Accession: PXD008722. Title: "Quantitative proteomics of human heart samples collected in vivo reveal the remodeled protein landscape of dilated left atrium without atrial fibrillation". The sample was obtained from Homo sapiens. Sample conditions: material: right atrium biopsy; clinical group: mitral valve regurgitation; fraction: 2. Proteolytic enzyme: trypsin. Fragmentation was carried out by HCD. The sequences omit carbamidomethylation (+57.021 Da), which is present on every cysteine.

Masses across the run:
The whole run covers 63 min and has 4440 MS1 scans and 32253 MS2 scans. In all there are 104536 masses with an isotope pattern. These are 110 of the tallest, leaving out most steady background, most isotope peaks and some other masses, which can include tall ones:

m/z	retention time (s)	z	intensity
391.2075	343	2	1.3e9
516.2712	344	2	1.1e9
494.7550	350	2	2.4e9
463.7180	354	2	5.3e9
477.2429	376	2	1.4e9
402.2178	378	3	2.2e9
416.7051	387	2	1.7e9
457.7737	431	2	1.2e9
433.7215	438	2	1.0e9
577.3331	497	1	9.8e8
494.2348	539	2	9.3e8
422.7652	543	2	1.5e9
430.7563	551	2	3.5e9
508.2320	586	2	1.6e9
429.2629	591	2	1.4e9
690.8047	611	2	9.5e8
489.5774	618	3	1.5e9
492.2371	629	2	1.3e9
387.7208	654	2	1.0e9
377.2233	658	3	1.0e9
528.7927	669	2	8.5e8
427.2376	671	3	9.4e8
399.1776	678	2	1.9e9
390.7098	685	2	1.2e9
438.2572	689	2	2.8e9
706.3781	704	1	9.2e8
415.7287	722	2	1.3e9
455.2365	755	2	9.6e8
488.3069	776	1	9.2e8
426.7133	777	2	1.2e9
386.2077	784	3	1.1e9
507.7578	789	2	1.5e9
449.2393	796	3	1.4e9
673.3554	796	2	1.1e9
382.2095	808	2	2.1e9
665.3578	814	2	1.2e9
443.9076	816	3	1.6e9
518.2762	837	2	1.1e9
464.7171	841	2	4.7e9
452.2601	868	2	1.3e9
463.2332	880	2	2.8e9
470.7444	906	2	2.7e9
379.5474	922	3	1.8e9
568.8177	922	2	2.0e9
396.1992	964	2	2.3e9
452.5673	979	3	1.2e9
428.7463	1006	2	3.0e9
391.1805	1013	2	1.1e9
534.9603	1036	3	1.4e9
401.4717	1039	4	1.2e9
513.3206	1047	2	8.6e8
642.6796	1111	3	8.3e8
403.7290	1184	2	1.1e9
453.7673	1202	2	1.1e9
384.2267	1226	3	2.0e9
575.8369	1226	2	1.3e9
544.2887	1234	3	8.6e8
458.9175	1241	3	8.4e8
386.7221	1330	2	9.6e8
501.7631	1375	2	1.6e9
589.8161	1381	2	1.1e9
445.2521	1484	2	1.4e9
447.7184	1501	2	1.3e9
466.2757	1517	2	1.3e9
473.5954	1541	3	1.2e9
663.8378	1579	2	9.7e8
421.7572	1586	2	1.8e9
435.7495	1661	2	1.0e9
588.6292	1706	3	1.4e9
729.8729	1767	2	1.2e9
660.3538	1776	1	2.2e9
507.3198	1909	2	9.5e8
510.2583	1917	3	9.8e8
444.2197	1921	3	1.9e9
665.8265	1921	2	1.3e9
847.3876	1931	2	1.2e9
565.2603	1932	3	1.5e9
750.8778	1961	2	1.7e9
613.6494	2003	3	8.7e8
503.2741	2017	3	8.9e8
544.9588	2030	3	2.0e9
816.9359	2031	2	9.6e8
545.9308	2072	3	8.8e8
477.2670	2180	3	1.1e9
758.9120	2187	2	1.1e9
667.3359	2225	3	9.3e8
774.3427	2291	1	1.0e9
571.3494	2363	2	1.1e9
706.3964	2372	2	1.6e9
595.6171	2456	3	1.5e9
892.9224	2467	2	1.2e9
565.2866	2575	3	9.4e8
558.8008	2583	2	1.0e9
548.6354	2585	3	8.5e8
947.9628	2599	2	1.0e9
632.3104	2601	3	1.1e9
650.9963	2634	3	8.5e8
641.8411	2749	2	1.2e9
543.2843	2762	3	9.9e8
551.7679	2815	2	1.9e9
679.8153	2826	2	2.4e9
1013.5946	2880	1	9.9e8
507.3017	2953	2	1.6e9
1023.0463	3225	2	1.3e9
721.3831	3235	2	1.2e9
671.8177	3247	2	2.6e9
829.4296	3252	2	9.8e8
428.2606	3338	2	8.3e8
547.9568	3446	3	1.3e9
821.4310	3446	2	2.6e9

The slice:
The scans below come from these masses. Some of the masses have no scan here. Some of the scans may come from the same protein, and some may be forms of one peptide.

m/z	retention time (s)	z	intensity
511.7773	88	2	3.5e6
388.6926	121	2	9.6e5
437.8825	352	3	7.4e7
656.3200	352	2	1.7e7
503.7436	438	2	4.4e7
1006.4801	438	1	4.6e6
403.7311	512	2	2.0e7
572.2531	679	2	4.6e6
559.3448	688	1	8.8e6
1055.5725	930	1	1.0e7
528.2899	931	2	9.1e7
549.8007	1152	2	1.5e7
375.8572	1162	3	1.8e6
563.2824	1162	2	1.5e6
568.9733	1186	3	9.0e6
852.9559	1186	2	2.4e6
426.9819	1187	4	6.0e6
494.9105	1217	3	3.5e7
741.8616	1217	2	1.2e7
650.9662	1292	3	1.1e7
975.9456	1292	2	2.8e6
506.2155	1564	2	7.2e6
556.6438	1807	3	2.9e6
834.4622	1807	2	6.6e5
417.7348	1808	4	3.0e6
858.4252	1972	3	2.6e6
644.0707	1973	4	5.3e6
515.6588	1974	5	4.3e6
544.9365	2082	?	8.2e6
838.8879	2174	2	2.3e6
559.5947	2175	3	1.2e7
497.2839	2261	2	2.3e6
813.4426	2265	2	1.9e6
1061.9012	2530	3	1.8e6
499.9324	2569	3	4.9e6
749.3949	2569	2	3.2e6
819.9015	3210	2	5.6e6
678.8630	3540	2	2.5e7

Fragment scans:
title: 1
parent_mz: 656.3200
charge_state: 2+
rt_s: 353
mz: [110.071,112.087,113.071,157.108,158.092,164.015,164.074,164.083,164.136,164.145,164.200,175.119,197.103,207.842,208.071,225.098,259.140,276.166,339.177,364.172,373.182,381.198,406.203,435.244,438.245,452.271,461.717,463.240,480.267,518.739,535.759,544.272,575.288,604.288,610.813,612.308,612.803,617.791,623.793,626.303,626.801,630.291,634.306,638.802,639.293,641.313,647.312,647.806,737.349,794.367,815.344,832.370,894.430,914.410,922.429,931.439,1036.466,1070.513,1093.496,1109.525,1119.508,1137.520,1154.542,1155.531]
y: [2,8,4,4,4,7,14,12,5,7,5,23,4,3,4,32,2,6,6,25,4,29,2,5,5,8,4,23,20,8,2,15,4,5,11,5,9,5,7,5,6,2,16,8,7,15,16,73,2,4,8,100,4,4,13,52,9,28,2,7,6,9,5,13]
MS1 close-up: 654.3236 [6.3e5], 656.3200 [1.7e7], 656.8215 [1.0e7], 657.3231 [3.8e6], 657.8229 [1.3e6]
Peak identities: 110.071 (immonium H) | 112.087 (immonium R-NH3) | 157.108 (y1-H2O) | 158.092 (y1-NH3) | 175.119 (y1) | 197.103 (a2) | 225.098 (b2) | 259.140 (y2-NH3) | 276.166 (y2) | 364.172 (b3-NH3) | 373.182 (y3-NH3) | 381.198 (b3) | 452.271 (a4) | 461.717 (b8++) | 463.240 (b4-NH3) | 480.267 (b4) | 518.739 (b9++) | 535.759 (y9-NH3++) | 544.272 (y9++) | 575.288 (y5) | 604.288 (y10-NH3++) | 612.803 (y10++) | 647.312 (prec-H2O++) | 647.806 (prec-NH3++) | 737.349 (b6) | 794.367 (b7) | 815.344 (y7-NH3) | 832.370 (y7) | 894.430 (a8) | 914.410 (y8-NH3) | 922.429 (b8) | 931.439 (y8) | 1036.466 (b9) | 1070.513 (y9-NH3) | 1109.525 (a10) | 1119.508 (b10-H2O) | 1137.520 (b10)
Peptide call: SHRVPCGQNTR
Estimated probability: 0.99

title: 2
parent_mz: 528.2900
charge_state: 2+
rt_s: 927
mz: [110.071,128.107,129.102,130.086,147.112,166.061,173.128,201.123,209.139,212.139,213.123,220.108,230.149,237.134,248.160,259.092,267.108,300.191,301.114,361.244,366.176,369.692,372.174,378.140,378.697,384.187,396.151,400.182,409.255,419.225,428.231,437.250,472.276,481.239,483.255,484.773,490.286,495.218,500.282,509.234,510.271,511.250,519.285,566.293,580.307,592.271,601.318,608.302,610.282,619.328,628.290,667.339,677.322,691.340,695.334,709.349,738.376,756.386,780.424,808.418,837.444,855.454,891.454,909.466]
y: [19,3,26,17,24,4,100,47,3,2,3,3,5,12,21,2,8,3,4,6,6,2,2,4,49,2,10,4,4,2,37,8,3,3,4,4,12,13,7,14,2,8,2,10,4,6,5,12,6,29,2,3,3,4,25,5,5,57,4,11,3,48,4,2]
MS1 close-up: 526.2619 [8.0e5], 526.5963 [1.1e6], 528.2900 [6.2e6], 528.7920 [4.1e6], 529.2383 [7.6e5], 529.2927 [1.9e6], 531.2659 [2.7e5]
Peak identities: 110.071 (immonium H) | 129.102 (y1-H2O) | 130.086 (y1-NH3) | 147.112 (y1) | 173.128 (a2) | 201.123 (b2) | 230.149 (y2-H2O) | 237.134 (y4-NH3++) | 248.160 (y2) | 259.092 (internal EE) | 267.108 (internal HE) | 300.191 (b3) | 361.244 (y3) | 366.176 (internal VHE) | 369.692 (y6-H2O++) | 372.174 (internal EEI) | 378.140 (internal HEE-H2O) | 378.697 (y6++) | 396.151 (internal HEE) | 409.255 (a4) | 419.225 (y7-H2O++) | 428.231 (y7++) | 437.250 (b4) | 472.276 (y4-H2O) | 484.773 (y8++) | 490.286 (y4) | 495.218 (internal VHEE) | 509.234 (internal HEEI) | 519.285 (prec-H2O++) | 566.293 (b5) | 601.318 (y5-H2O) | 619.328 (y5) | 667.339 (a6) | 677.322 (b6-H2O) | 695.334 (b6) | 738.376 (y6-H2O) | 756.386 (y6) | 780.424 (a7) | 808.418 (b7) | 837.444 (y7-H2O) | 855.454 (y7) | 891.454 (b8-H2O) | 909.466 (b8)
Peptide call: SIVHEEITK
Estimated probability: 0.99

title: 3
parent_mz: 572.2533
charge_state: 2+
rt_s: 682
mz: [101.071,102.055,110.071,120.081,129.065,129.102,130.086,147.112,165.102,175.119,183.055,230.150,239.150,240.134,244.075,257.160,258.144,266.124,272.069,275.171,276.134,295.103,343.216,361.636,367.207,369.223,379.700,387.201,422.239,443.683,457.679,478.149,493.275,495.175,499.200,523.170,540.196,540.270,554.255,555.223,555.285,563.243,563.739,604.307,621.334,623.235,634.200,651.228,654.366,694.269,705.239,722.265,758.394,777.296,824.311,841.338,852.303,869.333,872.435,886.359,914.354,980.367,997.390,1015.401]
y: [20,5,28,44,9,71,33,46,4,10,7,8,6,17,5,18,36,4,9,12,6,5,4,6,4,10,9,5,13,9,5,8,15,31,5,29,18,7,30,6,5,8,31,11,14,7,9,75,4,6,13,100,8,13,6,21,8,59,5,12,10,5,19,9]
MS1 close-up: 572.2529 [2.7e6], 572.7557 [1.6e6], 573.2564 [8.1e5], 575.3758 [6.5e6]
Peak identities: 101.071 (immonium Q) | 110.071 (immonium H) | 120.081 (immonium F) | 129.102 (y1-H2O) | 130.086 (y1-NH3) | 147.112 (y1) | 244.075 (a2) | 257.160 (y2-H2O) | 258.144 (y2-NH3) | 266.124 (internal HQ) | 272.069 (b2) | 275.171 (y2) | 276.134 (internal FQ) | 361.636 (b6++) | 379.700 (y6++) | 422.239 (y3) | 493.275 (y4) | 495.175 (a4) | 499.200 (b8++) | 523.170 (b4) | 540.196 (internal CNHQ) | 563.243 (prec-H2O++) | 563.739 (prec-NH3++) | 604.307 (y5-NH3) | 621.334 (y5) | 623.235 (a5) | 634.200 (b5-NH3) | 651.228 (b5) | 694.269 (a6) | 705.239 (b6-NH3) | 722.265 (b6) | 758.394 (y6) | 841.338 (a7) | 852.303 (b7-NH3) | 869.333 (b7) | 872.435 (y7) | 980.367 (b8-NH3) | 997.390 (b8)
Peptide call: (-17.03)-QCNHQAFQK
Estimated probability: 0.99

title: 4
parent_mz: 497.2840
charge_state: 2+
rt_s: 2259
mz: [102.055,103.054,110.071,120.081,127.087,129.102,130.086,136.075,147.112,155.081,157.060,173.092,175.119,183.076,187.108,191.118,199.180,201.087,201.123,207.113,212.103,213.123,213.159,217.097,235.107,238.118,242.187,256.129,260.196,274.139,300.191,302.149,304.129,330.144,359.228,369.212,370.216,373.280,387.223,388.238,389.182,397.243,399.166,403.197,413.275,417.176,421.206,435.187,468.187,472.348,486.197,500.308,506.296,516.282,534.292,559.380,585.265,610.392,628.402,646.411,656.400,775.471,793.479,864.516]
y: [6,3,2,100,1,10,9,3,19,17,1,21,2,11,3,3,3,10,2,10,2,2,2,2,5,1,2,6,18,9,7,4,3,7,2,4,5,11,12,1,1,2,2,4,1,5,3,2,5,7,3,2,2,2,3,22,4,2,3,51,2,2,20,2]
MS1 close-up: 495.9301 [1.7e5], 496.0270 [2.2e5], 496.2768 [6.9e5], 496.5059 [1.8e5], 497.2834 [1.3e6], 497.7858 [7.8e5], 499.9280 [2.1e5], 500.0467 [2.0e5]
Peak identities: 102.055 (a1) | 120.081 (immonium F) | 129.102 (y1-H2O) | 130.086 (y1-NH3) | 147.112 (y1) | 173.092 (a2) | 183.076 (b2-H2O) | 187.108 (internal SV) | 201.087 (b2) | 207.113 (internal FS-CO) | 213.159 (internal VI) | 217.097 (internal FS-H2O) | 235.107 (internal FS) | 242.187 (y2-H2O) | 256.129 (internal SSV-H2O) | 260.196 (y2) | 274.139 (internal SSV) | 300.191 (internal SVI) | 330.144 (b3-H2O) | 373.280 (y3) | 387.223 (internal SSVI) | 388.238 (y7-H2O++) | 397.243 (y7++) | 413.275 (internal SVII) | 417.176 (b4-H2O) | 421.206 (internal FSSV) | 435.187 (b4) | 472.348 (y4) | 559.380 (y5) | 628.402 (y6-H2O) | 646.411 (y6) | 775.471 (y7-H2O) | 793.479 (y7) | 864.516 (y8)
Peptide call: EAFSSVIIK
Estimated probability: 0.99

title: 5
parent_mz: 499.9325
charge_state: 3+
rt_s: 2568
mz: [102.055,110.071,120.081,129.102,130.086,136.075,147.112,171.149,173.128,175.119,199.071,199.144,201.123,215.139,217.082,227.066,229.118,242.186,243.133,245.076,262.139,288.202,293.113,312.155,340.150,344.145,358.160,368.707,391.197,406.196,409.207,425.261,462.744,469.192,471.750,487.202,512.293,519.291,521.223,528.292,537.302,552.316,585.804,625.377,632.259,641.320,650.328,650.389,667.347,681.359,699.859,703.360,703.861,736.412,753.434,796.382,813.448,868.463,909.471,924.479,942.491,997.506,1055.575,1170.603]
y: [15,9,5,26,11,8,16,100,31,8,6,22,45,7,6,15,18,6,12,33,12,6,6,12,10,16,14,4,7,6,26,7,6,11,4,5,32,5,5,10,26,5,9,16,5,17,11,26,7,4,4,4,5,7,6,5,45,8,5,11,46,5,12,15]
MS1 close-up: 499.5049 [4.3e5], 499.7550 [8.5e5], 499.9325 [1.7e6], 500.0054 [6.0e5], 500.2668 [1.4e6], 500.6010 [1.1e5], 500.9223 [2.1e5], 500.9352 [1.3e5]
Peak identities: 102.055 (immonium E) | 120.081 (immonium F) | 129.102 (y1-H2O) | 130.086 (y1-NH3) | 136.075 (immonium Y) | 147.112 (y1) | 171.149 (a2) | 199.144 (b2) | 201.123 (internal VE-CO) | 215.139 (internal IE-CO) | 217.082 (internal ED-CO) | 227.066 (internal ED-H2O) | 229.118 (internal VE) | 242.186 (internal LK) | 243.133 (internal IE) | 245.076 (internal ED) | 262.139 (y2) | 293.113 (internal EY) | 340.150 (internal EDI-H2O) | 344.145 (internal VED) | 358.160 (internal EDI) | 391.197 (y3-H2O) | 406.196 (internal IEY) | 409.207 (y3) | 462.744 (y7-H2O++) | 471.750 (y7++) | 487.202 (internal EDIE) | 519.291 (y4-H2O) | 521.223 (internal DIEY) | 528.292 (y8++) | 537.302 (y4) | 552.316 (internal YLKF) | 585.804 (y9++) | 641.320 (y10-H2O++) | 650.328 (y10++) | 650.389 (y5) | 699.859 (y11++) | 813.448 (y6) | 924.479 (y7-H2O) | 942.491 (y7) | 1055.575 (y8) | 1170.603 (y9)
Peptide call: VVEDIEYLKFDK
Estimated probability: 0.99

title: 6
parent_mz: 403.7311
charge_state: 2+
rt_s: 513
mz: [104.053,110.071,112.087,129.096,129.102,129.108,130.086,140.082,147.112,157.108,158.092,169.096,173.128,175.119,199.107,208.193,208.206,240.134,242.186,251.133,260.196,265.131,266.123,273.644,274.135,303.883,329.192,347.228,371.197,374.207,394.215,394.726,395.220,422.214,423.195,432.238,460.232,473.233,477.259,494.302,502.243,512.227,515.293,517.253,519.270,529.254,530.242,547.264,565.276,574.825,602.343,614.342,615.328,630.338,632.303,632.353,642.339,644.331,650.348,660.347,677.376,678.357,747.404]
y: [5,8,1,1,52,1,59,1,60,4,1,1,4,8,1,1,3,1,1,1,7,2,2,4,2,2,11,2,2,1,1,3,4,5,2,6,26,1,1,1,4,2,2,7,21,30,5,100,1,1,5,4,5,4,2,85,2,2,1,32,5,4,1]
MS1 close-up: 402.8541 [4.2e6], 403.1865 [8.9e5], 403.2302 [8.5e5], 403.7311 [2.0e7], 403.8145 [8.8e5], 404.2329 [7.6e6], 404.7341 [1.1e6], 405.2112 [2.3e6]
Peak identities: 104.053 (immonium M) | 112.087 (immonium R-NH3) | 129.102 (y1-H2O) | 130.086 (y1-NH3) | 147.112 (y1) | 242.186 (y2-H2O) | 260.196 (y2) | 265.131 (b5-H2O++) | 274.135 (b5++) | 329.192 (b3) | 347.228 (y3) | 394.726 (prec-H2O++) | 395.220 (prec-NH3++) | 432.238 (a4) | 460.232 (b4) | 519.270 (a5) | 529.254 (b5-H2O) | 530.242 (b5-NH3) | 547.264 (b5) | 632.353 (a6) | 642.339 (b6-H2O) | 650.348 (y6) | 660.347 (b6)
Peptide call: RTAMSIK
Estimated probability: 0.98

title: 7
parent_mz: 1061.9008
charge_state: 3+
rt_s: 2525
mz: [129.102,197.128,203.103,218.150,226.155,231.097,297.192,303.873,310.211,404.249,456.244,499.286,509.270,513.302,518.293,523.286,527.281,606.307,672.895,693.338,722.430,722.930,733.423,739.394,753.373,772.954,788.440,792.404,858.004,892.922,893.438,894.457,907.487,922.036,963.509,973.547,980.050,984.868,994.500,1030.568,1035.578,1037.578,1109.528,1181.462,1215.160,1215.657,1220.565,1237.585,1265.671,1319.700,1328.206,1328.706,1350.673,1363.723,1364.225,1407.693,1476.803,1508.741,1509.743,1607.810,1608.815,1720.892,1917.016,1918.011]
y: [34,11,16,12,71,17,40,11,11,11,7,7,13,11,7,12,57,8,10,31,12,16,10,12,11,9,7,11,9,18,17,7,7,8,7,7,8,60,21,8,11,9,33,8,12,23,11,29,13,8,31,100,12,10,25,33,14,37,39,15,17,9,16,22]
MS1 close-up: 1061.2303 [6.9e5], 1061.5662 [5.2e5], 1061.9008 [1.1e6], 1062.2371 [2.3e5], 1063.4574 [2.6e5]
Peak identities: 129.102 (y1-H2O) | 197.128 (internal PV) | 203.103 (a2) | 218.150 (y2) | 226.155 (internal PK) | 231.097 (b2) | 297.192 (internal PKA) | 310.211 (internal PVI) | 404.249 (y4) | 456.244 (b4) | 499.286 (a5) | 509.270 (b5-H2O) | 513.302 (internal PISSK) | 523.286 (internal PKAPE) | 527.281 (b5) | 606.307 (y6) | 693.338 (y7) | 753.373 (b7) | 792.404 (y8) | 963.509 (b9) | 994.500 (y10) | 1109.528 (y11) | 1215.160 (y24++) | 1215.657 (y24++ isotope) | 1220.565 (y12-NH3) | 1237.585 (y12) | 1265.671 (b12) | 1319.700 (y26-NH3++) | 1328.206 (y26++) | 1328.706 (y26++ isotope) | 1350.673 (y13) | 1363.723 (y27++) | 1364.225 (y27++ isotope) | 1407.693 (y14) | 1508.741 (y15) | 1509.743 (y15 isotope) | 1607.810 (y16) | 1608.815 (y16 isotope) | 1720.892 (y17) | 1917.016 (y19) | 1918.011 (y19 isotope)
Peptide call: TEPKAPEPISSKPVIVTGLQDTTVSSDSVAK as its M+2 isotope
Estimated probability: 0.99

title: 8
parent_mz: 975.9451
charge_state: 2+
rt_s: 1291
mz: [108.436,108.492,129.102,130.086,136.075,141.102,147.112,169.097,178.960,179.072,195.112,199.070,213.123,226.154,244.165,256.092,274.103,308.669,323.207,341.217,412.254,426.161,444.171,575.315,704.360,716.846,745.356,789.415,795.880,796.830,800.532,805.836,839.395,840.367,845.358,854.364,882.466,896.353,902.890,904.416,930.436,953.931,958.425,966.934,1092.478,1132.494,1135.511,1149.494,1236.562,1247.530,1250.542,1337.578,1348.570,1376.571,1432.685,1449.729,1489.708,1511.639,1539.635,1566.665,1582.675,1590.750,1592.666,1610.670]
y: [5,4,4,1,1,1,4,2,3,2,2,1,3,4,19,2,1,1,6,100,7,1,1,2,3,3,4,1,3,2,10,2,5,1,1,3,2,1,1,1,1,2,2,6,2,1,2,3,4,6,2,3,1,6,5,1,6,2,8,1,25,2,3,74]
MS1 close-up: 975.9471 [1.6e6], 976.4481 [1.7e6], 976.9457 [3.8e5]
Peak identities: 129.102 (y1-H2O) | 130.086 (y1-NH3) | 136.075 (immonium Y) | 141.102 (internal AP-CO) | 147.112 (y1) | 169.097 (internal AP) | 195.112 (internal PP) | 226.154 (y2-H2O) | 244.165 (y2) | 256.092 (b3-H2O) | 274.103 (b3) | 323.207 (y3-H2O) | 341.217 (y3) | 412.254 (y4) | 444.171 (b5-H2O) | 575.315 (y5) | 704.360 (y6) | 716.846 (y12++) | 745.356 (y13++) | 795.880 (y14++) | 796.830 (b15-H2O++) | 805.836 (b15++) | 839.395 (y15++) | 845.358 (b16-H2O++) | 854.364 (b16++) | 902.890 (b17++) | 966.934 (prec-H2O++) | 1132.494 (b11) | 1135.511 (y9) | 1236.562 (y10) | 1247.530 (b12) | 1348.570 (a13) | 1376.571 (b13) | 1432.685 (y12) | 1489.708 (y13) | 1511.639 (a14) | 1539.635 (b14) | 1582.675 (a15) | 1590.750 (y14) | 1592.666 (b15-H2O) | 1610.670 (b15)
Peptide call: GSESTGPVTCRDEYAPPK
Estimated probability: 0.99

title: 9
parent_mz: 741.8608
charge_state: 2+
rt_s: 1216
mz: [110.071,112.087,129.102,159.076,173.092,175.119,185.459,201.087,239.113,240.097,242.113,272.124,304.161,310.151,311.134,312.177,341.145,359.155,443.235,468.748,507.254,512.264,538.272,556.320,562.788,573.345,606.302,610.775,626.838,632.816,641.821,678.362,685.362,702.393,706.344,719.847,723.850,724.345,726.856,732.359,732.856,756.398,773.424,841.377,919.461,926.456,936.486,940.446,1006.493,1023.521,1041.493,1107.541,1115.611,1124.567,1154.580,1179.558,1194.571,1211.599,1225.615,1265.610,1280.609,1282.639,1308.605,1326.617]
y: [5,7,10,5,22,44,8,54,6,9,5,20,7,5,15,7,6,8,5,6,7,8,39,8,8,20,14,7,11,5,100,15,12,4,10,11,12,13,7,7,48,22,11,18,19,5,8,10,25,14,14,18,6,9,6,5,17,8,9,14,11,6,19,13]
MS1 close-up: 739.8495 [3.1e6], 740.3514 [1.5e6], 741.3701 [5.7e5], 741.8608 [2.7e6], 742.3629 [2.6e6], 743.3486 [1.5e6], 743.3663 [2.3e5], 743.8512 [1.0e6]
Peak identities: 112.087 (immonium R-NH3) | 159.076 (internal AS) | 173.092 (a2) | 175.119 (y1) | 201.087 (b2) | 272.124 (b3) | 304.161 (y2) | 341.145 (b4-H2O) | 359.155 (b4) | 443.235 (y3-NH3) | 468.748 (y7++) | 512.264 (y8++) | 556.320 (y4-NH3) | 562.788 (y9++) | 573.345 (y4) | 606.302 (y10++) | 632.816 (y11-H2O++) | 641.821 (y11++) | 685.362 (y5-NH3) | 702.393 (y5) | 706.344 (y12++) | 732.856 (prec-H2O++) | 756.398 (y6-NH3) | 773.424 (y6) | 919.461 (y7-NH3) | 936.486 (y7) | 1006.493 (y8-NH3) | 1023.521 (y8) | 1107.541 (y9-NH3) | 1124.567 (y9) | 1179.558 (b11) | 1194.571 (y10-NH3) | 1211.599 (y10) | 1265.610 (y11-NH3) | 1280.609 (a12) | 1282.639 (y11) | 1308.605 (b12)
Peptide call: AEASTSYAELRER
Estimated probability: 0.99

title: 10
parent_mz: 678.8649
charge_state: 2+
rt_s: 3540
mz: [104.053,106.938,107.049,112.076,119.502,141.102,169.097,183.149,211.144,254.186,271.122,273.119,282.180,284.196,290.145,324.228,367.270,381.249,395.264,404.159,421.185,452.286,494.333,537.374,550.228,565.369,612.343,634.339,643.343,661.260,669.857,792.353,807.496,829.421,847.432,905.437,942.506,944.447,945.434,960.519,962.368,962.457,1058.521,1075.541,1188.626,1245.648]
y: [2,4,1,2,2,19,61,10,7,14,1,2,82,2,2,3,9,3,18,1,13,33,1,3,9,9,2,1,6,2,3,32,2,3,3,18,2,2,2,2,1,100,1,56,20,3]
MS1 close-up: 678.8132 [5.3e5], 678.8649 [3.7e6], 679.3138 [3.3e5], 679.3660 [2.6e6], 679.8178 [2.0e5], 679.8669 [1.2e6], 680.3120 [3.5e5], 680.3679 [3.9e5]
Peak identities: nothing assigned
Peptide call: no peptide assigned

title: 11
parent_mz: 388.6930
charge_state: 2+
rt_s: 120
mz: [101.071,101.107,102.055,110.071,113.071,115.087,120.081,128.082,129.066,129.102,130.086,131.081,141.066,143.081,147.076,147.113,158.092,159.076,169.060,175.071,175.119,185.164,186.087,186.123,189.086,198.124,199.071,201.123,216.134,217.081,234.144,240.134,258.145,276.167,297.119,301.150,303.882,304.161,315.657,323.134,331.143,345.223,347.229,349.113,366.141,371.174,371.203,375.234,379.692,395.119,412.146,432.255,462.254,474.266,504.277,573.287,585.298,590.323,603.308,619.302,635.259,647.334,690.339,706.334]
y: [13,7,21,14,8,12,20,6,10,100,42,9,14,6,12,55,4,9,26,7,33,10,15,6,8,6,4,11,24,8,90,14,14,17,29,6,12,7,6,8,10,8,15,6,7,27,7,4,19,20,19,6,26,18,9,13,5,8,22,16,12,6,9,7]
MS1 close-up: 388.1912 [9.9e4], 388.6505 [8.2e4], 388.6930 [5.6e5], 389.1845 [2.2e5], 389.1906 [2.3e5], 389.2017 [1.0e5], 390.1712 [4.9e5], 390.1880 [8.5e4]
Peak identities: 101.071 (immonium Q) | 101.107 (immonium K) | 102.055 (a1) | 129.102 (y1-H2O) | 130.086 (y1-NH3) | 147.113 (y1) | 158.092 (internal GQ-CO) | 159.076 (a2) | 169.060 (b2-H2O) | 186.087 (internal GQ) | 201.123 (internal IS) | 216.134 (y2-H2O) | 234.144 (y2) | 297.119 (b3-H2O) | 315.657 (y6-NH3++) | 347.229 (y3) | 412.146 (b4-H2O) | 462.254 (y4) | 573.287 (y5-NH3) | 647.334 (y6)
Peptide call: EGQDISK
Estimated probability: 0.99
Probably co-isolated: ASDEVTR [z=2] - 175.119 (y1) | 276.167 (y2) | 375.234 (y3) | 504.277 (y4) | 619.302 (y5) | 706.334 (y6)

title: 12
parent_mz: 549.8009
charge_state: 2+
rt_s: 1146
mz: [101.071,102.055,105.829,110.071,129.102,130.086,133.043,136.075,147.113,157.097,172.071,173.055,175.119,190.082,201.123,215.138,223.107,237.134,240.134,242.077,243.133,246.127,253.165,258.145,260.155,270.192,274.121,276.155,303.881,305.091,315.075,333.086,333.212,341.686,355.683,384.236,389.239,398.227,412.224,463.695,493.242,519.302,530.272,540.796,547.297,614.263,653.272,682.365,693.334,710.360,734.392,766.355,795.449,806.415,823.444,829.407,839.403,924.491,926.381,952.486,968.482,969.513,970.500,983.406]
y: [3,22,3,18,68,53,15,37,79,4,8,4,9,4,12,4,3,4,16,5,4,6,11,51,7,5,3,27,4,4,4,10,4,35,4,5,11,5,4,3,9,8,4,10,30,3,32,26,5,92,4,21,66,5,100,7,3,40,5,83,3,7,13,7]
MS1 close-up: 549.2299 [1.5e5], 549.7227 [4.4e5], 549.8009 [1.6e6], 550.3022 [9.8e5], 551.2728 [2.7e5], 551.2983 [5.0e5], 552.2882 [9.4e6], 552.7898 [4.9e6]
Peak identities: 102.055 (immonium E) | 129.102 (y1-H2O) | 130.086 (y1-NH3) | 136.075 (immonium Y) | 147.113 (y1) | 215.138 (internal LE-CO) | 243.133 (internal LE) | 253.165 (b2-NH3) | 258.145 (y2-H2O) | 270.192 (b2) | 276.155 (y2) | 355.683 (b5++) | 384.236 (b3) | 389.239 (y3) | 412.224 (b6++) | 519.302 (a4) | 530.272 (b4-NH3) | 540.796 (prec-H2O++) | 547.297 (b4) | 682.365 (a5) | 693.334 (b5-NH3) | 710.360 (b5) | 795.449 (a6) | 806.415 (b6-NH3) | 823.444 (b6) | 829.407 (y6) | 924.491 (a7) | 952.486 (b7) | 968.482 (y7-NH3)
Peptide call: IRNYYLEK
Estimated probability: 0.99

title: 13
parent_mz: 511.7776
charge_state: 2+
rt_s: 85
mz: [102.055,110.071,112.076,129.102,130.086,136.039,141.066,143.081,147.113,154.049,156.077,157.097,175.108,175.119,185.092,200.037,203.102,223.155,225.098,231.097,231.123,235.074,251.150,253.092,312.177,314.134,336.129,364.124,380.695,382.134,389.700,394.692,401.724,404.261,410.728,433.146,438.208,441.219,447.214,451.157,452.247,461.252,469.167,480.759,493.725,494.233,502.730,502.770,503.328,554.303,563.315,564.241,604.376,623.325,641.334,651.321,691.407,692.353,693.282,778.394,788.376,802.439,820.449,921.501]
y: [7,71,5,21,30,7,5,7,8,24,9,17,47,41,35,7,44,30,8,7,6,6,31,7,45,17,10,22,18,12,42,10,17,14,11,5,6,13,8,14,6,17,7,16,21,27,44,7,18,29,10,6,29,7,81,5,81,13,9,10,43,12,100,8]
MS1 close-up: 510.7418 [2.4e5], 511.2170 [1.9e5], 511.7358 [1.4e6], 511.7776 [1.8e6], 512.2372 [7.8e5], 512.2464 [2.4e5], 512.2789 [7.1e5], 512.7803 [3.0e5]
Peak identities: 102.055 (immonium E) | 129.102 (y1-H2O) | 130.086 (y1-NH3) | 147.113 (y1) | 175.108 (a2) | 185.092 (b2-H2O) | 203.102 (b2) | 314.134 (b3-H2O) | 401.724 (y7-H2O++) | 404.261 (y3) | 410.728 (y7++) | 452.247 (y8-H2O++) | 461.252 (y8++) | 502.770 (prec-H2O++) | 503.328 (y4) | 604.376 (y5) | 691.407 (y6) | 802.439 (y7-H2O) | 820.449 (y7) | 921.501 (y8)
Peptide call: TTESTVTRK
Estimated probability: 0.99

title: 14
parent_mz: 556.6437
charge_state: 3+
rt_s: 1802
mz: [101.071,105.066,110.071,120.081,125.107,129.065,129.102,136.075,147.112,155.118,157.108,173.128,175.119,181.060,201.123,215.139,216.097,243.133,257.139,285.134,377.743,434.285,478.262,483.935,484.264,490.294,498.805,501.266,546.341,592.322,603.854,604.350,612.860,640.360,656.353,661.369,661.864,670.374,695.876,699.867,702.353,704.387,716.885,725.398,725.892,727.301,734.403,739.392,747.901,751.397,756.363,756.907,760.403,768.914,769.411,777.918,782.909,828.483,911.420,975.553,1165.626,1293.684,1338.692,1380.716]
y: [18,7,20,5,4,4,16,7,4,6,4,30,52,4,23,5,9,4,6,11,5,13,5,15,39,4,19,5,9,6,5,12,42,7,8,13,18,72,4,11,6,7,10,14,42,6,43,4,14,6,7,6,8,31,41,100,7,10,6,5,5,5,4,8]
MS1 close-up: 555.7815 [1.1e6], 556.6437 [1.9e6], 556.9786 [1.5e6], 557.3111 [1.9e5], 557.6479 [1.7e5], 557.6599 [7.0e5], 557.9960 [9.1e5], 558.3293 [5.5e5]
Peak identities: 101.071 (immonium Q) | 157.108 (y1-H2O) | 173.128 (a2) | 175.119 (y1) | 201.123 (b2) | 215.139 (internal LE-CO) | 216.097 (internal SQ) | 243.133 (internal LE) | 377.743 (y6++) | 434.285 (y7++) | 490.294 (y8-NH3++) | 498.805 (y8++) | 546.341 (y9-H2O++) | 603.854 (y10-H2O++) | 604.350 (y10-NH3++) | 612.860 (y10++) | 661.369 (y11-H2O++) | 661.864 (y11-NH3++) | 670.374 (y11++) | 725.398 (y12-H2O++) | 725.892 (y12-NH3++) | 734.403 (y12++) | 768.914 (y13-H2O++) | 769.411 (y13-NH3++) | 777.918 (y13++)
Peptide call: LSQDDLEIVRPARR
Estimated probability: 0.99

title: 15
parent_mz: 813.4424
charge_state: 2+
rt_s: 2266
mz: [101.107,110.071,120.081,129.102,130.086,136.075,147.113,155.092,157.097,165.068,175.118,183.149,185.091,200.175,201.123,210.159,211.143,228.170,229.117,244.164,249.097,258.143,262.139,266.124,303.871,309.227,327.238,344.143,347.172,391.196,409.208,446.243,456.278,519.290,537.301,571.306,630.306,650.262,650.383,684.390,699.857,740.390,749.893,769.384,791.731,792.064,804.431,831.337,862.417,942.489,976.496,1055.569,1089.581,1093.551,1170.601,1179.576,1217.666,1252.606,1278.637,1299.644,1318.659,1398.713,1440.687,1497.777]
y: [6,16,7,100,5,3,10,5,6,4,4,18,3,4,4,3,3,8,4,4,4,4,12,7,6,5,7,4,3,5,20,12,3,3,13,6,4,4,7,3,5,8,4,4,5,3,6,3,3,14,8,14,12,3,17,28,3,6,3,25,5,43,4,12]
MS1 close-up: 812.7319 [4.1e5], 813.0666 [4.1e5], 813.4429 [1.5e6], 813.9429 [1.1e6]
Against scan 5, this peptide measures about 128.09 Da heavier. The peaks in common include scan 5's y2, y3, y4, y5, y7, y8, y9 and y11++. Shifted by that mass: that scan's b2 to 327.238 (b3 here).
Peak identities: 101.107 (a1) | 120.081 (immonium F) | 129.102 (y1-H2O) | 130.086 (y1-NH3) | 136.075 (immonium Y) | 147.113 (y1) | 200.175 (a2) | 201.123 (internal VE-CO) | 210.159 (b2-H2O) | 211.143 (b2-NH3) | 228.170 (b2) | 229.117 (internal VE) | 262.139 (y2) | 309.227 (b3-H2O) | 327.238 (b3) | 344.143 (internal VED) | 391.196 (y3-H2O) | 409.208 (y3) | 456.278 (b4) | 519.290 (y4-H2O) | 537.301 (y4) | 571.306 (b5) | 650.383 (y5) | 684.390 (b6) | 699.857 (y11++) | 740.390 (b12++) | 804.431 (prec-H2O++) | 942.489 (y7) | 976.496 (b8) | 1055.569 (y8) | 1089.581 (b9) | 1170.601 (y9) | 1217.666 (b10) | 1299.644 (y10) | 1398.713 (y11) | 1497.777 (y12)
Peptide call: KVVEDIEYLKFDK
Estimated probability: 0.99

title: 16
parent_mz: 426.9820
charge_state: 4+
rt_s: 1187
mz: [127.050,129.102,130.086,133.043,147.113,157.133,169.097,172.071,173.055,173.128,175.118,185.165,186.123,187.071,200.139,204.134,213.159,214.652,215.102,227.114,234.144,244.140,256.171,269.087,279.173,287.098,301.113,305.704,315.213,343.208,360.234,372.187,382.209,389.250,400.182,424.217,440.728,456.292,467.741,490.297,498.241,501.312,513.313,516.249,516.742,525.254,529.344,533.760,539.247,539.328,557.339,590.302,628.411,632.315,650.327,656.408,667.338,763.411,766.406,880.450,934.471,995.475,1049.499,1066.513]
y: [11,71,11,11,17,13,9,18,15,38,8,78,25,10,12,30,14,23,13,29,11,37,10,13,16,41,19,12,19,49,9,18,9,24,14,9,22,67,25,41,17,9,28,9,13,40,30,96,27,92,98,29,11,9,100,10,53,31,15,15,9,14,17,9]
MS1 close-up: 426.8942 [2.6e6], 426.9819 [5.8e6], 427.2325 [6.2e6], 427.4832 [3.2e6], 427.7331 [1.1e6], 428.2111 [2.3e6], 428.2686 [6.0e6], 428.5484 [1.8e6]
Peak identities: 129.102 (y1-H2O) | 130.086 (y1-NH3) | 133.043 (immonium C(cam)) | 147.113 (y1) | 172.071 (internal GN) | 173.055 (internal DG) | 185.165 (internal VI-CO) | 186.123 (y2-H2O) | 204.134 (y2) | 213.159 (internal VI) | 215.102 (internal VD) | 227.114 (b2-NH3) | 244.140 (b2) | 279.173 (b5++) | 287.098 (internal DGN) | 315.213 (a3) | 343.208 (b3) | 382.209 (y7++) | 389.250 (y4) | 400.182 (internal DGNI) | 456.292 (b4) | 467.741 (y9++) | 490.297 (y5) | 516.249 (y10-H2O++) | 516.742 (y10-NH3++) | 525.254 (y10++) | 529.344 (a5) | 539.328 (b5-H2O) | 557.339 (b5) | 628.411 (a6) | 632.315 (y6-H2O) | 650.327 (y6) | 656.408 (b6) | 763.411 (y7) | 934.471 (y9) | 1049.499 (y10)
Peptide call: SRVITVDGNICTGKGK
Estimated probability: 0.99

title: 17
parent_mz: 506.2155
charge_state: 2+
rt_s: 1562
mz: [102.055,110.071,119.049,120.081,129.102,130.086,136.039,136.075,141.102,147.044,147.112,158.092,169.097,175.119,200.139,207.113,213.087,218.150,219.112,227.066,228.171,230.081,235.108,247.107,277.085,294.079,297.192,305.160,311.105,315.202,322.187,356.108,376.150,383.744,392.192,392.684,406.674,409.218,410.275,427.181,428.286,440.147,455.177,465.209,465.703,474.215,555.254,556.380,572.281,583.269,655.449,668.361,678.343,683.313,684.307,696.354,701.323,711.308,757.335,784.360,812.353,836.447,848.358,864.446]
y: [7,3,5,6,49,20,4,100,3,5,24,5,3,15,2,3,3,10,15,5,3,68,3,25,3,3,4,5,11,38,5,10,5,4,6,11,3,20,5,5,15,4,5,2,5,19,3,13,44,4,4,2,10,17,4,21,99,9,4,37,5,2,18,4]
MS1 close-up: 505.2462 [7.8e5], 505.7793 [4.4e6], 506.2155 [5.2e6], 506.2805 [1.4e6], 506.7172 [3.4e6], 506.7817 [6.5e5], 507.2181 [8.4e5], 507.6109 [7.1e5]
Peak identities: 102.055 (immonium E) | 120.081 (immonium F) | 136.075 (immonium Y) | 158.092 (y1-NH3) | 175.119 (y1) | 207.113 (internal SF-CO) | 235.108 (internal SF) | 247.107 (b2-CH4SO) | 277.085 (internal M(+15.99)E) | 305.160 (y2-NH3) | 311.105 (b2) | 322.187 (y2) | 376.150 (b3-CH4SO) | 392.192 (y3-NH3) | 409.218 (y3) | 440.147 (b3) | 474.215 (prec-CH4SO++) | 555.254 (y4-NH3) | 572.281 (y4) | 683.313 (y5-H2O) | 701.323 (y5) | 784.360 (y6-CH4SO) | 848.358 (y6)
Peptide call: YM(+15.99)EYSFR
Estimated probability: 0.99

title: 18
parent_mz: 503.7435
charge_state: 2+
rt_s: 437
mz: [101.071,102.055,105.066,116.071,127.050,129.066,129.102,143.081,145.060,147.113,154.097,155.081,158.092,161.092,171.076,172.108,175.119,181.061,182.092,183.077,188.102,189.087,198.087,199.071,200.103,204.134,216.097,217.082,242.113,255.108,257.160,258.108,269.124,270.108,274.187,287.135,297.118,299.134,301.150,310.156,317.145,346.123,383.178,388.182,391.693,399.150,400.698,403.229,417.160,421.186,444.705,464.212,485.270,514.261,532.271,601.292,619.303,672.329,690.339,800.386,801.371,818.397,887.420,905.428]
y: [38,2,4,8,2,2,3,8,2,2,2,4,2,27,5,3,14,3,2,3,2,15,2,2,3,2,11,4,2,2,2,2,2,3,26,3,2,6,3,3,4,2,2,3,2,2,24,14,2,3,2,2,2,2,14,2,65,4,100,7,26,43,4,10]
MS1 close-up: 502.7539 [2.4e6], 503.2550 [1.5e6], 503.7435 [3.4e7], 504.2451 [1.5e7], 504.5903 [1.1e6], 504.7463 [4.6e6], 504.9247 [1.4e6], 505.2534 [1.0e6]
Peak identities: 101.071 (immonium Q) | 102.055 (immonium E) | 158.092 (y1-NH3) | 161.092 (a2) | 171.076 (b2-H2O) | 172.108 (internal QA-CO) | 175.119 (y1) | 188.102 (internal SQ-CO) | 189.087 (b2) | 198.087 (internal SQ-H2O) | 199.071 (internal SE-H2O) | 200.103 (internal QA) | 216.097 (internal SQ) | 217.082 (internal SE) | 257.160 (y2-NH3) | 269.124 (internal SQA-H2O) | 274.187 (y2) | 287.135 (internal SQA) | 299.134 (b3-H2O) | 301.150 (y5-H2O++) | 310.156 (y5++) | 317.145 (b3) | 346.123 (internal SEE) | 388.182 (b4) | 400.698 (y7-H2O++) | 403.229 (y3) | 417.160 (internal ASEE) | 444.705 (y8-NH3++) | 514.261 (y4-H2O) | 532.271 (y4) | 601.292 (y5-H2O) | 619.303 (y5) | 672.329 (y6-H2O) | 690.339 (y6) | 800.386 (y7-H2O) | 801.371 (y7-NH3) | 818.397 (y7) | 887.420 (y8-H2O) | 905.428 (y8)
Peptide call: TSQASEEVR
Estimated probability: 0.99

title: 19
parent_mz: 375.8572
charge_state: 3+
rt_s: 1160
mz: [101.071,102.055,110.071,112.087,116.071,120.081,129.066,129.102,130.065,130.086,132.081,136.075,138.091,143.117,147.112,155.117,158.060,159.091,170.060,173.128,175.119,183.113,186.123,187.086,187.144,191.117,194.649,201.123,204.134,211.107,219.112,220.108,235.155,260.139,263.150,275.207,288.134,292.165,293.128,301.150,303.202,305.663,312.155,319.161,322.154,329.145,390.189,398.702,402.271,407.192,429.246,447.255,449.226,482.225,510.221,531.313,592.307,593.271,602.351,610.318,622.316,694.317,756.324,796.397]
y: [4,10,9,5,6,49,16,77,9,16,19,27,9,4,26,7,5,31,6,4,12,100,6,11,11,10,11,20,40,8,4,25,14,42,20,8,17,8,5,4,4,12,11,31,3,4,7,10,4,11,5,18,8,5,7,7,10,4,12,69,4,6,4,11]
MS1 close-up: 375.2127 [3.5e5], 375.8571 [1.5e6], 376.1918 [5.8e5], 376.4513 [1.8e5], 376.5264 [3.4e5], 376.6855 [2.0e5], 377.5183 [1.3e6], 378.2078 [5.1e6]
Peak identities: 102.055 (a1) | 129.102 (y1-H2O) | 130.086 (y1-NH3) | 136.075 (immonium Y) | 147.112 (y1) | 159.091 (immonium W) | 186.123 (y2-H2O) | 201.123 (a2) | 204.134 (y2) | 211.107 (b2-H2O) | 301.150 (y3-H2O) | 305.663 (y5++) | 312.155 (b3-H2O) | 319.161 (y3) | 390.189 (y6-NH3++) | 398.702 (y6++) | 407.192 (internal YKD) | 429.246 (y4-H2O) | 447.255 (y4) | 449.226 (y7++) | 592.307 (y5-H2O) | 593.271 (internal WYKD) | 610.318 (y5) | 796.397 (y6)
Peptide call: EVTWYKDGK
Estimated probability: 0.99

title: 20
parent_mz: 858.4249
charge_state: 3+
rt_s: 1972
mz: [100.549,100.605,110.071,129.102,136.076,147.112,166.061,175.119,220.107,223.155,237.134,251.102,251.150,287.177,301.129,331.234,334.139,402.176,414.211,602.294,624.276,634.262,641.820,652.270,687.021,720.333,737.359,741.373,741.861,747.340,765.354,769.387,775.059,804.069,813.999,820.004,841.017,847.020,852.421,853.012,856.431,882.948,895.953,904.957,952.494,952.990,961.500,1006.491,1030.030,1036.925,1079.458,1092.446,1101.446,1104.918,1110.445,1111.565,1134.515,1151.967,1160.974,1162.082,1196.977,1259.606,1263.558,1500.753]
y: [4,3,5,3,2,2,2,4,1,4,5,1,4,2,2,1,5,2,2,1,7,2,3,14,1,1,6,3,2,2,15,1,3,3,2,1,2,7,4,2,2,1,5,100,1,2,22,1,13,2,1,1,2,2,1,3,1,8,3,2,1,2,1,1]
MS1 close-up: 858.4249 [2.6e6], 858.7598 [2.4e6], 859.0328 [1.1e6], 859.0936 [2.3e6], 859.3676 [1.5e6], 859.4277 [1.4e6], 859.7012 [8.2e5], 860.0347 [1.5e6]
Peak identities: 110.071 (immonium H) | 136.076 (immonium Y) | 175.119 (y1) | 223.155 (internal HI-CO) | 251.102 (b2) | 251.150 (internal HI) | 287.177 (y4++) | 301.129 (internal YH) | 334.139 (b3-H2O) | 402.176 (internal TYH) | 414.211 (internal YHI) | 624.276 (a5) | 634.262 (b5-H2O) | 641.820 (y11++) | 652.270 (b5) | 737.359 (a6) | 741.373 (y19+++) | 741.861 (y13++) | 747.340 (b6-H2O) | 765.354 (b6) | 775.059 (y20+++) | 804.069 (y21+++) | 852.421 (prec-H2O+++) | 856.431 (y15++) | 895.953 (y16-H2O++) | 904.957 (y16++) | 952.494 (y17-H2O++) | 952.990 (y17-NH3++) | 961.500 (y17++) | 1006.491 (y8-NH3) | 1030.030 (y18++) | 1111.565 (y19++) | 1162.082 (y20++)
Peptide call: YSTYHIPTKAEASTSYAELRER
Estimated probability: 0.90

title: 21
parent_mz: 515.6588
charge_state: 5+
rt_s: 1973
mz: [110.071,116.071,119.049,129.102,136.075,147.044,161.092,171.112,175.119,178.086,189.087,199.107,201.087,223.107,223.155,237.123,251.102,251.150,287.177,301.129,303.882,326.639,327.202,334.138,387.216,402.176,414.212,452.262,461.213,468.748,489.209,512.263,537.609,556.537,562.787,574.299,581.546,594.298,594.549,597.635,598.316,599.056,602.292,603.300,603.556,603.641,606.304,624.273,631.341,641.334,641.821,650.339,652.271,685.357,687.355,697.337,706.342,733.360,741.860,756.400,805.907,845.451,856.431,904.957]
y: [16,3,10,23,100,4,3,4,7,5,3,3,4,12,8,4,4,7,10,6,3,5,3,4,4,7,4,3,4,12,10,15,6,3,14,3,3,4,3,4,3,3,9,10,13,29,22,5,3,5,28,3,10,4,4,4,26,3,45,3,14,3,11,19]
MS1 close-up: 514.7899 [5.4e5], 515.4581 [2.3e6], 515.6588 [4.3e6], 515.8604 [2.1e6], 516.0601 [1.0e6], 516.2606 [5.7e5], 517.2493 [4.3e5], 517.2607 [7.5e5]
Peak identities: 110.071 (immonium H) | 136.075 (immonium Y) | 161.092 (internal ST-CO) | 171.112 (internal PT-CO) | 175.119 (y1) | 189.087 (internal ST) | 199.107 (internal PT) | 201.087 (internal AE) | 223.107 (a2) | 223.155 (internal HI-CO) | 251.102 (b2) | 251.150 (internal HI) | 287.177 (y4++) | 301.129 (internal YH) | 326.639 (b5++) | 327.202 (internal PTK) | 334.138 (b3-H2O) | 387.216 (y6++) | 402.176 (internal TYH) | 414.212 (internal YHI) | 468.748 (y7++) | 489.209 (internal STYH) | 512.263 (y8++) | 537.609 (y14+++) | 562.787 (y9++) | 598.316 (internal PTKAEA) | 603.641 (y16+++) | 606.304 (y10++) | 624.273 (a5) | 641.334 (y17+++) | 641.821 (y11++) | 652.271 (b5) | 685.357 (y5-NH3) | 697.337 (y12-H2O++) | 706.342 (y12++) | 741.860 (y13++) | 756.400 (y6-NH3) | 805.907 (y14++) | 856.431 (y15++) | 904.957 (y16++)
Peptide call: YSTYHIPTKAEASTSYAELRER as its M+1 isotope
Estimated probability: 0.99

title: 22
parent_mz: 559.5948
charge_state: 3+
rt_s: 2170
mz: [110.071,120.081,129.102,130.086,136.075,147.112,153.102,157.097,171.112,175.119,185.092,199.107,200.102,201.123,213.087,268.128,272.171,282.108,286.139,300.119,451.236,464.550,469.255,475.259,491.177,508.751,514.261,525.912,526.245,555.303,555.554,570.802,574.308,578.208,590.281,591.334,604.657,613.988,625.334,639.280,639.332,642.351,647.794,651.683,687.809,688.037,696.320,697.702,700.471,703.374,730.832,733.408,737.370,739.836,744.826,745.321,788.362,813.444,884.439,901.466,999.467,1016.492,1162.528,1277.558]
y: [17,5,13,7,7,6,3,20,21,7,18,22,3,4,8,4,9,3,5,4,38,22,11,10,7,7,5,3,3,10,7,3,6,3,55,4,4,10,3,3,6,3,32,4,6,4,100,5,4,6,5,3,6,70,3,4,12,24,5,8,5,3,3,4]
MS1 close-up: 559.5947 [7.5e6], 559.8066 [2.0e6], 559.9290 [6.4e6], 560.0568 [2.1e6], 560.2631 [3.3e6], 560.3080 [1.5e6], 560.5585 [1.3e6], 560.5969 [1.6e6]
Peak identities: 120.081 (immonium F) | 136.075 (immonium Y) | 157.097 (internal PS-CO) | 171.112 (a2) | 175.119 (y1) | 185.092 (internal PS) | 199.107 (b2) | 213.087 (internal PD) | 268.128 (b3-H2O) | 272.171 (y2) | 282.108 (internal SPD-H2O) | 286.139 (b3) | 300.119 (internal SPD) | 451.236 (y6++) | 464.550 (y10+++) | 491.177 (internal PDYD) | 508.751 (y7++) | 525.912 (y12+++) | 526.245 (y12+++ isotope) | 574.308 (y4-NH3) | 590.281 (y8++) | 591.334 (y4) | 639.280 (y9-NH3++) | 647.794 (y9++) | 687.809 (y10-NH3++) | 696.320 (y10++) | 730.832 (y11-H2O++) | 737.370 (y5-NH3) | 739.836 (y11++) | 788.362 (y12++) | 884.439 (y6-NH3) | 901.466 (y6) | 999.467 (y7-NH3) | 1016.492 (y7) | 1162.528 (y8-NH3) | 1277.558 (y9-NH3)
Peptide call: TPSPDYDFYYRPR
Estimated probability: 0.99

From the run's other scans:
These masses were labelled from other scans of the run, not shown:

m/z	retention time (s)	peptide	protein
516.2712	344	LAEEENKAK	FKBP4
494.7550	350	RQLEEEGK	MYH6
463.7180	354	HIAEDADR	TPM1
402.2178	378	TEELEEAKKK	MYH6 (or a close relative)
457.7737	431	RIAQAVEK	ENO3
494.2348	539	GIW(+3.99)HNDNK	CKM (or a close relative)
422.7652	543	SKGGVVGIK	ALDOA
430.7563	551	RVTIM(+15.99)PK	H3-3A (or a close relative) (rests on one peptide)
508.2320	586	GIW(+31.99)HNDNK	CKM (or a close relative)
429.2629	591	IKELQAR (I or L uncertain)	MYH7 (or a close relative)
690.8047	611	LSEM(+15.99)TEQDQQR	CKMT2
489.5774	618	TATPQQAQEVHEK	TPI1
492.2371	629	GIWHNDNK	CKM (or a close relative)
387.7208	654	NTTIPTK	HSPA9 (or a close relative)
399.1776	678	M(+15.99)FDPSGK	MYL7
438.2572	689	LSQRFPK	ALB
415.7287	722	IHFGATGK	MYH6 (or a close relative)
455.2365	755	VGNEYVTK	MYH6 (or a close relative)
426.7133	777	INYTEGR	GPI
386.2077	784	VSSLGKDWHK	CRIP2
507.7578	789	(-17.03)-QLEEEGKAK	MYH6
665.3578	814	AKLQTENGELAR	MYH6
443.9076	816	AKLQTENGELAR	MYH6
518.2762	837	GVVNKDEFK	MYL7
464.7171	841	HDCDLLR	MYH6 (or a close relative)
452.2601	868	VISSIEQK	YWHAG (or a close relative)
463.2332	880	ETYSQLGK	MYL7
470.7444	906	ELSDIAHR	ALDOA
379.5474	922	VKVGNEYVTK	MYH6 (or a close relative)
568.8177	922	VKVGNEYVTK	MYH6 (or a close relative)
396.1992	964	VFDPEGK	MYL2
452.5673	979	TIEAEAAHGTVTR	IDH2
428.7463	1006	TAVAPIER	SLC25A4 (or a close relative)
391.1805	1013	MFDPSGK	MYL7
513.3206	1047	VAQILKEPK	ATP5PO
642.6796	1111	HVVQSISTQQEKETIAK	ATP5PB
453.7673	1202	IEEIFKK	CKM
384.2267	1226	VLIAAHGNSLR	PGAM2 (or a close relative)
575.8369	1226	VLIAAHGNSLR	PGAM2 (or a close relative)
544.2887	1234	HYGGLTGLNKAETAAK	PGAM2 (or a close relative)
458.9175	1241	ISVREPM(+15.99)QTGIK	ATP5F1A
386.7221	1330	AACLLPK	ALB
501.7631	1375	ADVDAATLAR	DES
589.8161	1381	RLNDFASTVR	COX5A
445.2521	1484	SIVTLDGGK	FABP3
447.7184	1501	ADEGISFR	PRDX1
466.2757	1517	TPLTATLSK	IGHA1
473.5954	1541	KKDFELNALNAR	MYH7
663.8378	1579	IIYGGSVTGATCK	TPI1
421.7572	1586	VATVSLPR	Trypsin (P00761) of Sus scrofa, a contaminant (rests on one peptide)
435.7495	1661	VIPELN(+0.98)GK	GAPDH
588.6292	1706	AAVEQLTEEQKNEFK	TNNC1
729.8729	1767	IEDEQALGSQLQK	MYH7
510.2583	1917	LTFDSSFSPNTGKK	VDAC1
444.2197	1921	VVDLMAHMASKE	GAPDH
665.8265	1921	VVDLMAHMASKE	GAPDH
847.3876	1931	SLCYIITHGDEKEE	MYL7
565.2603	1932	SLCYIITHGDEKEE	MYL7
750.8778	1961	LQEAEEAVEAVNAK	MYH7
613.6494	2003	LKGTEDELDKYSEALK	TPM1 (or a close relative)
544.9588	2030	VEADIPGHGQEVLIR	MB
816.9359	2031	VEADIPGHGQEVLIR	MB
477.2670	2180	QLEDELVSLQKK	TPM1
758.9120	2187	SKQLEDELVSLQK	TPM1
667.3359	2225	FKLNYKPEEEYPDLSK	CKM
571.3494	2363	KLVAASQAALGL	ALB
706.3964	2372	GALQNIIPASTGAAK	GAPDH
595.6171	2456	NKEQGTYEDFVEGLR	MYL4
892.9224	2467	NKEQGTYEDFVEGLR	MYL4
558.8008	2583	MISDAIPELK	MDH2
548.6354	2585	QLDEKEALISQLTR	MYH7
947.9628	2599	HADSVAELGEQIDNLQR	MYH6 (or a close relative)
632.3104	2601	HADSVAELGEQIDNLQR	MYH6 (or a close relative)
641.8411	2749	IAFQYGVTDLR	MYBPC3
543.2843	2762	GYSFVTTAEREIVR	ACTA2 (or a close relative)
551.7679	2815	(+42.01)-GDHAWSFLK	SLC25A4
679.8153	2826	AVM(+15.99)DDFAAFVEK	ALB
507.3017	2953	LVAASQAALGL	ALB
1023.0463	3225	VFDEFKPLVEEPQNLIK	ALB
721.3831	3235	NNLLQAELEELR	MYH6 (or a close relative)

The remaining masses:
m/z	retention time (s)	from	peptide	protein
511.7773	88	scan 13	TTESTVTRK	TTN
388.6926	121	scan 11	EGQDISK	TTN
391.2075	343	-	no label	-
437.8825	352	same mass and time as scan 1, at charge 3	SHRVPCGQNTR	TTN
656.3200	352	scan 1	SHRVPCGQNTR	TTN
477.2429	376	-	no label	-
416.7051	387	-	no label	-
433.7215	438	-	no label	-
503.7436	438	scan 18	TSQASEEVR	TTN
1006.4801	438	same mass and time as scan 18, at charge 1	TSQASEEVR	TTN
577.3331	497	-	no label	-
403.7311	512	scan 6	RTAMSIK	TTN
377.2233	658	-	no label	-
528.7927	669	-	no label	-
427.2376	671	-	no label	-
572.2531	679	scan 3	(-17.03)-QCNHQAFQK	NAXD
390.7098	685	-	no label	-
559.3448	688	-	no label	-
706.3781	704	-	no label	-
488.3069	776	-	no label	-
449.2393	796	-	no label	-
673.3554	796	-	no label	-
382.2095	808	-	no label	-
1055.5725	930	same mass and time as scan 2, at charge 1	SIVHEEITK	TTN
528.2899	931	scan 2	SIVHEEITK	TTN
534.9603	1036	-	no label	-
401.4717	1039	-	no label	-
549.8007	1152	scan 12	IRNYYLEK	TTN
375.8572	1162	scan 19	EVTWYKDGK	TTN (or a close relative)
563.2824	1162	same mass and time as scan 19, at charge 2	EVTWYKDGK	TTN (or a close relative)
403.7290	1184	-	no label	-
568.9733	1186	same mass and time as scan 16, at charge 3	SRVITVDGNICTGKGK	NDUFA10
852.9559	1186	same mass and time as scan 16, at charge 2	SRVITVDGNICTGKGK	NDUFA10
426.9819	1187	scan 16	SRVITVDGNICTGKGK	NDUFA10
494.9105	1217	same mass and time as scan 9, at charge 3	AEASTSYAELRER	TTN
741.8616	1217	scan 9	AEASTSYAELRER	TTN
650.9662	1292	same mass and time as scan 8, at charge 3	GSESTGPVTCRDEYAPPK	TTN
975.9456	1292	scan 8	GSESTGPVTCRDEYAPPK	TTN
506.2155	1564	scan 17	YM(+15.99)EYSFR	TTN
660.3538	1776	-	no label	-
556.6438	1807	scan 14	LSQDDLEIVRPARR	TTN
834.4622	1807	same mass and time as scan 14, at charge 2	LSQDDLEIVRPARR	TTN
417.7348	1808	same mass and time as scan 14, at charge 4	LSQDDLEIVRPARR	TTN
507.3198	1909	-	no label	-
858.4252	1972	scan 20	YSTYHIPTKAEASTSYAELRER	TTN
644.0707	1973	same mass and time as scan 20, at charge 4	YSTYHIPTKAEASTSYAELRER	TTN
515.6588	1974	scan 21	YSTYHIPTKAEASTSYAELRER as its M+1 isotope	TTN
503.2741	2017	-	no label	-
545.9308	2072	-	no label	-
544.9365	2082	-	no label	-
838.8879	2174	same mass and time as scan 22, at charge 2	TPSPDYDFYYRPR	TTN
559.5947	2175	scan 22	TPSPDYDFYYRPR	TTN
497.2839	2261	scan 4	EAFSSVIIK	TTN
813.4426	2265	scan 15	KVVEDIEYLKFDK	NDUFA10
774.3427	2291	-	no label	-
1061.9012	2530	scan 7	TEPKAPEPISSKPVIVTGLQDTTVSSDSVAK as its M+2 isotope	TTN
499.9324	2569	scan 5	VVEDIEYLKFDK	NDUFA10
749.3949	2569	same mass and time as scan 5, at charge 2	VVEDIEYLKFDK	NDUFA10
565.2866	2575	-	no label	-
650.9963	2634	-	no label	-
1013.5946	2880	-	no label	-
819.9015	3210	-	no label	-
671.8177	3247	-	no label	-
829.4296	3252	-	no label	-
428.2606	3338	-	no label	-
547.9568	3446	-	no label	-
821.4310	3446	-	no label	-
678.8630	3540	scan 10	no label	-

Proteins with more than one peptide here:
- Scans 1, 2, 4, 6, 7, 8, 9, 11, 12, 13, 14, 17, 18, 19, 20, 21 and 22: 16 peptides of Titin (TTN, Q8WZ42). These scans cover residues 29558-29566, 29735-29741, 29955-29972, 31100-31106, 31445-31451, 31783-31790, 32983-32996, 32998-33010, 33087-33108, 33309-33319, 33675-33683, 33758-33797 and 33946-33963 of its 34350 residues. 1 of the peptides could also come from a close relative.
- Scans 5, 15 and 16: 3 peptides of NADH dehydrogenase [ubiquinone] 1 alpha subcomplex subunit 10, mitochondrial (NDUFA10, O95299). These scans cover residues 57-72 and 268-280 of its 355 residues.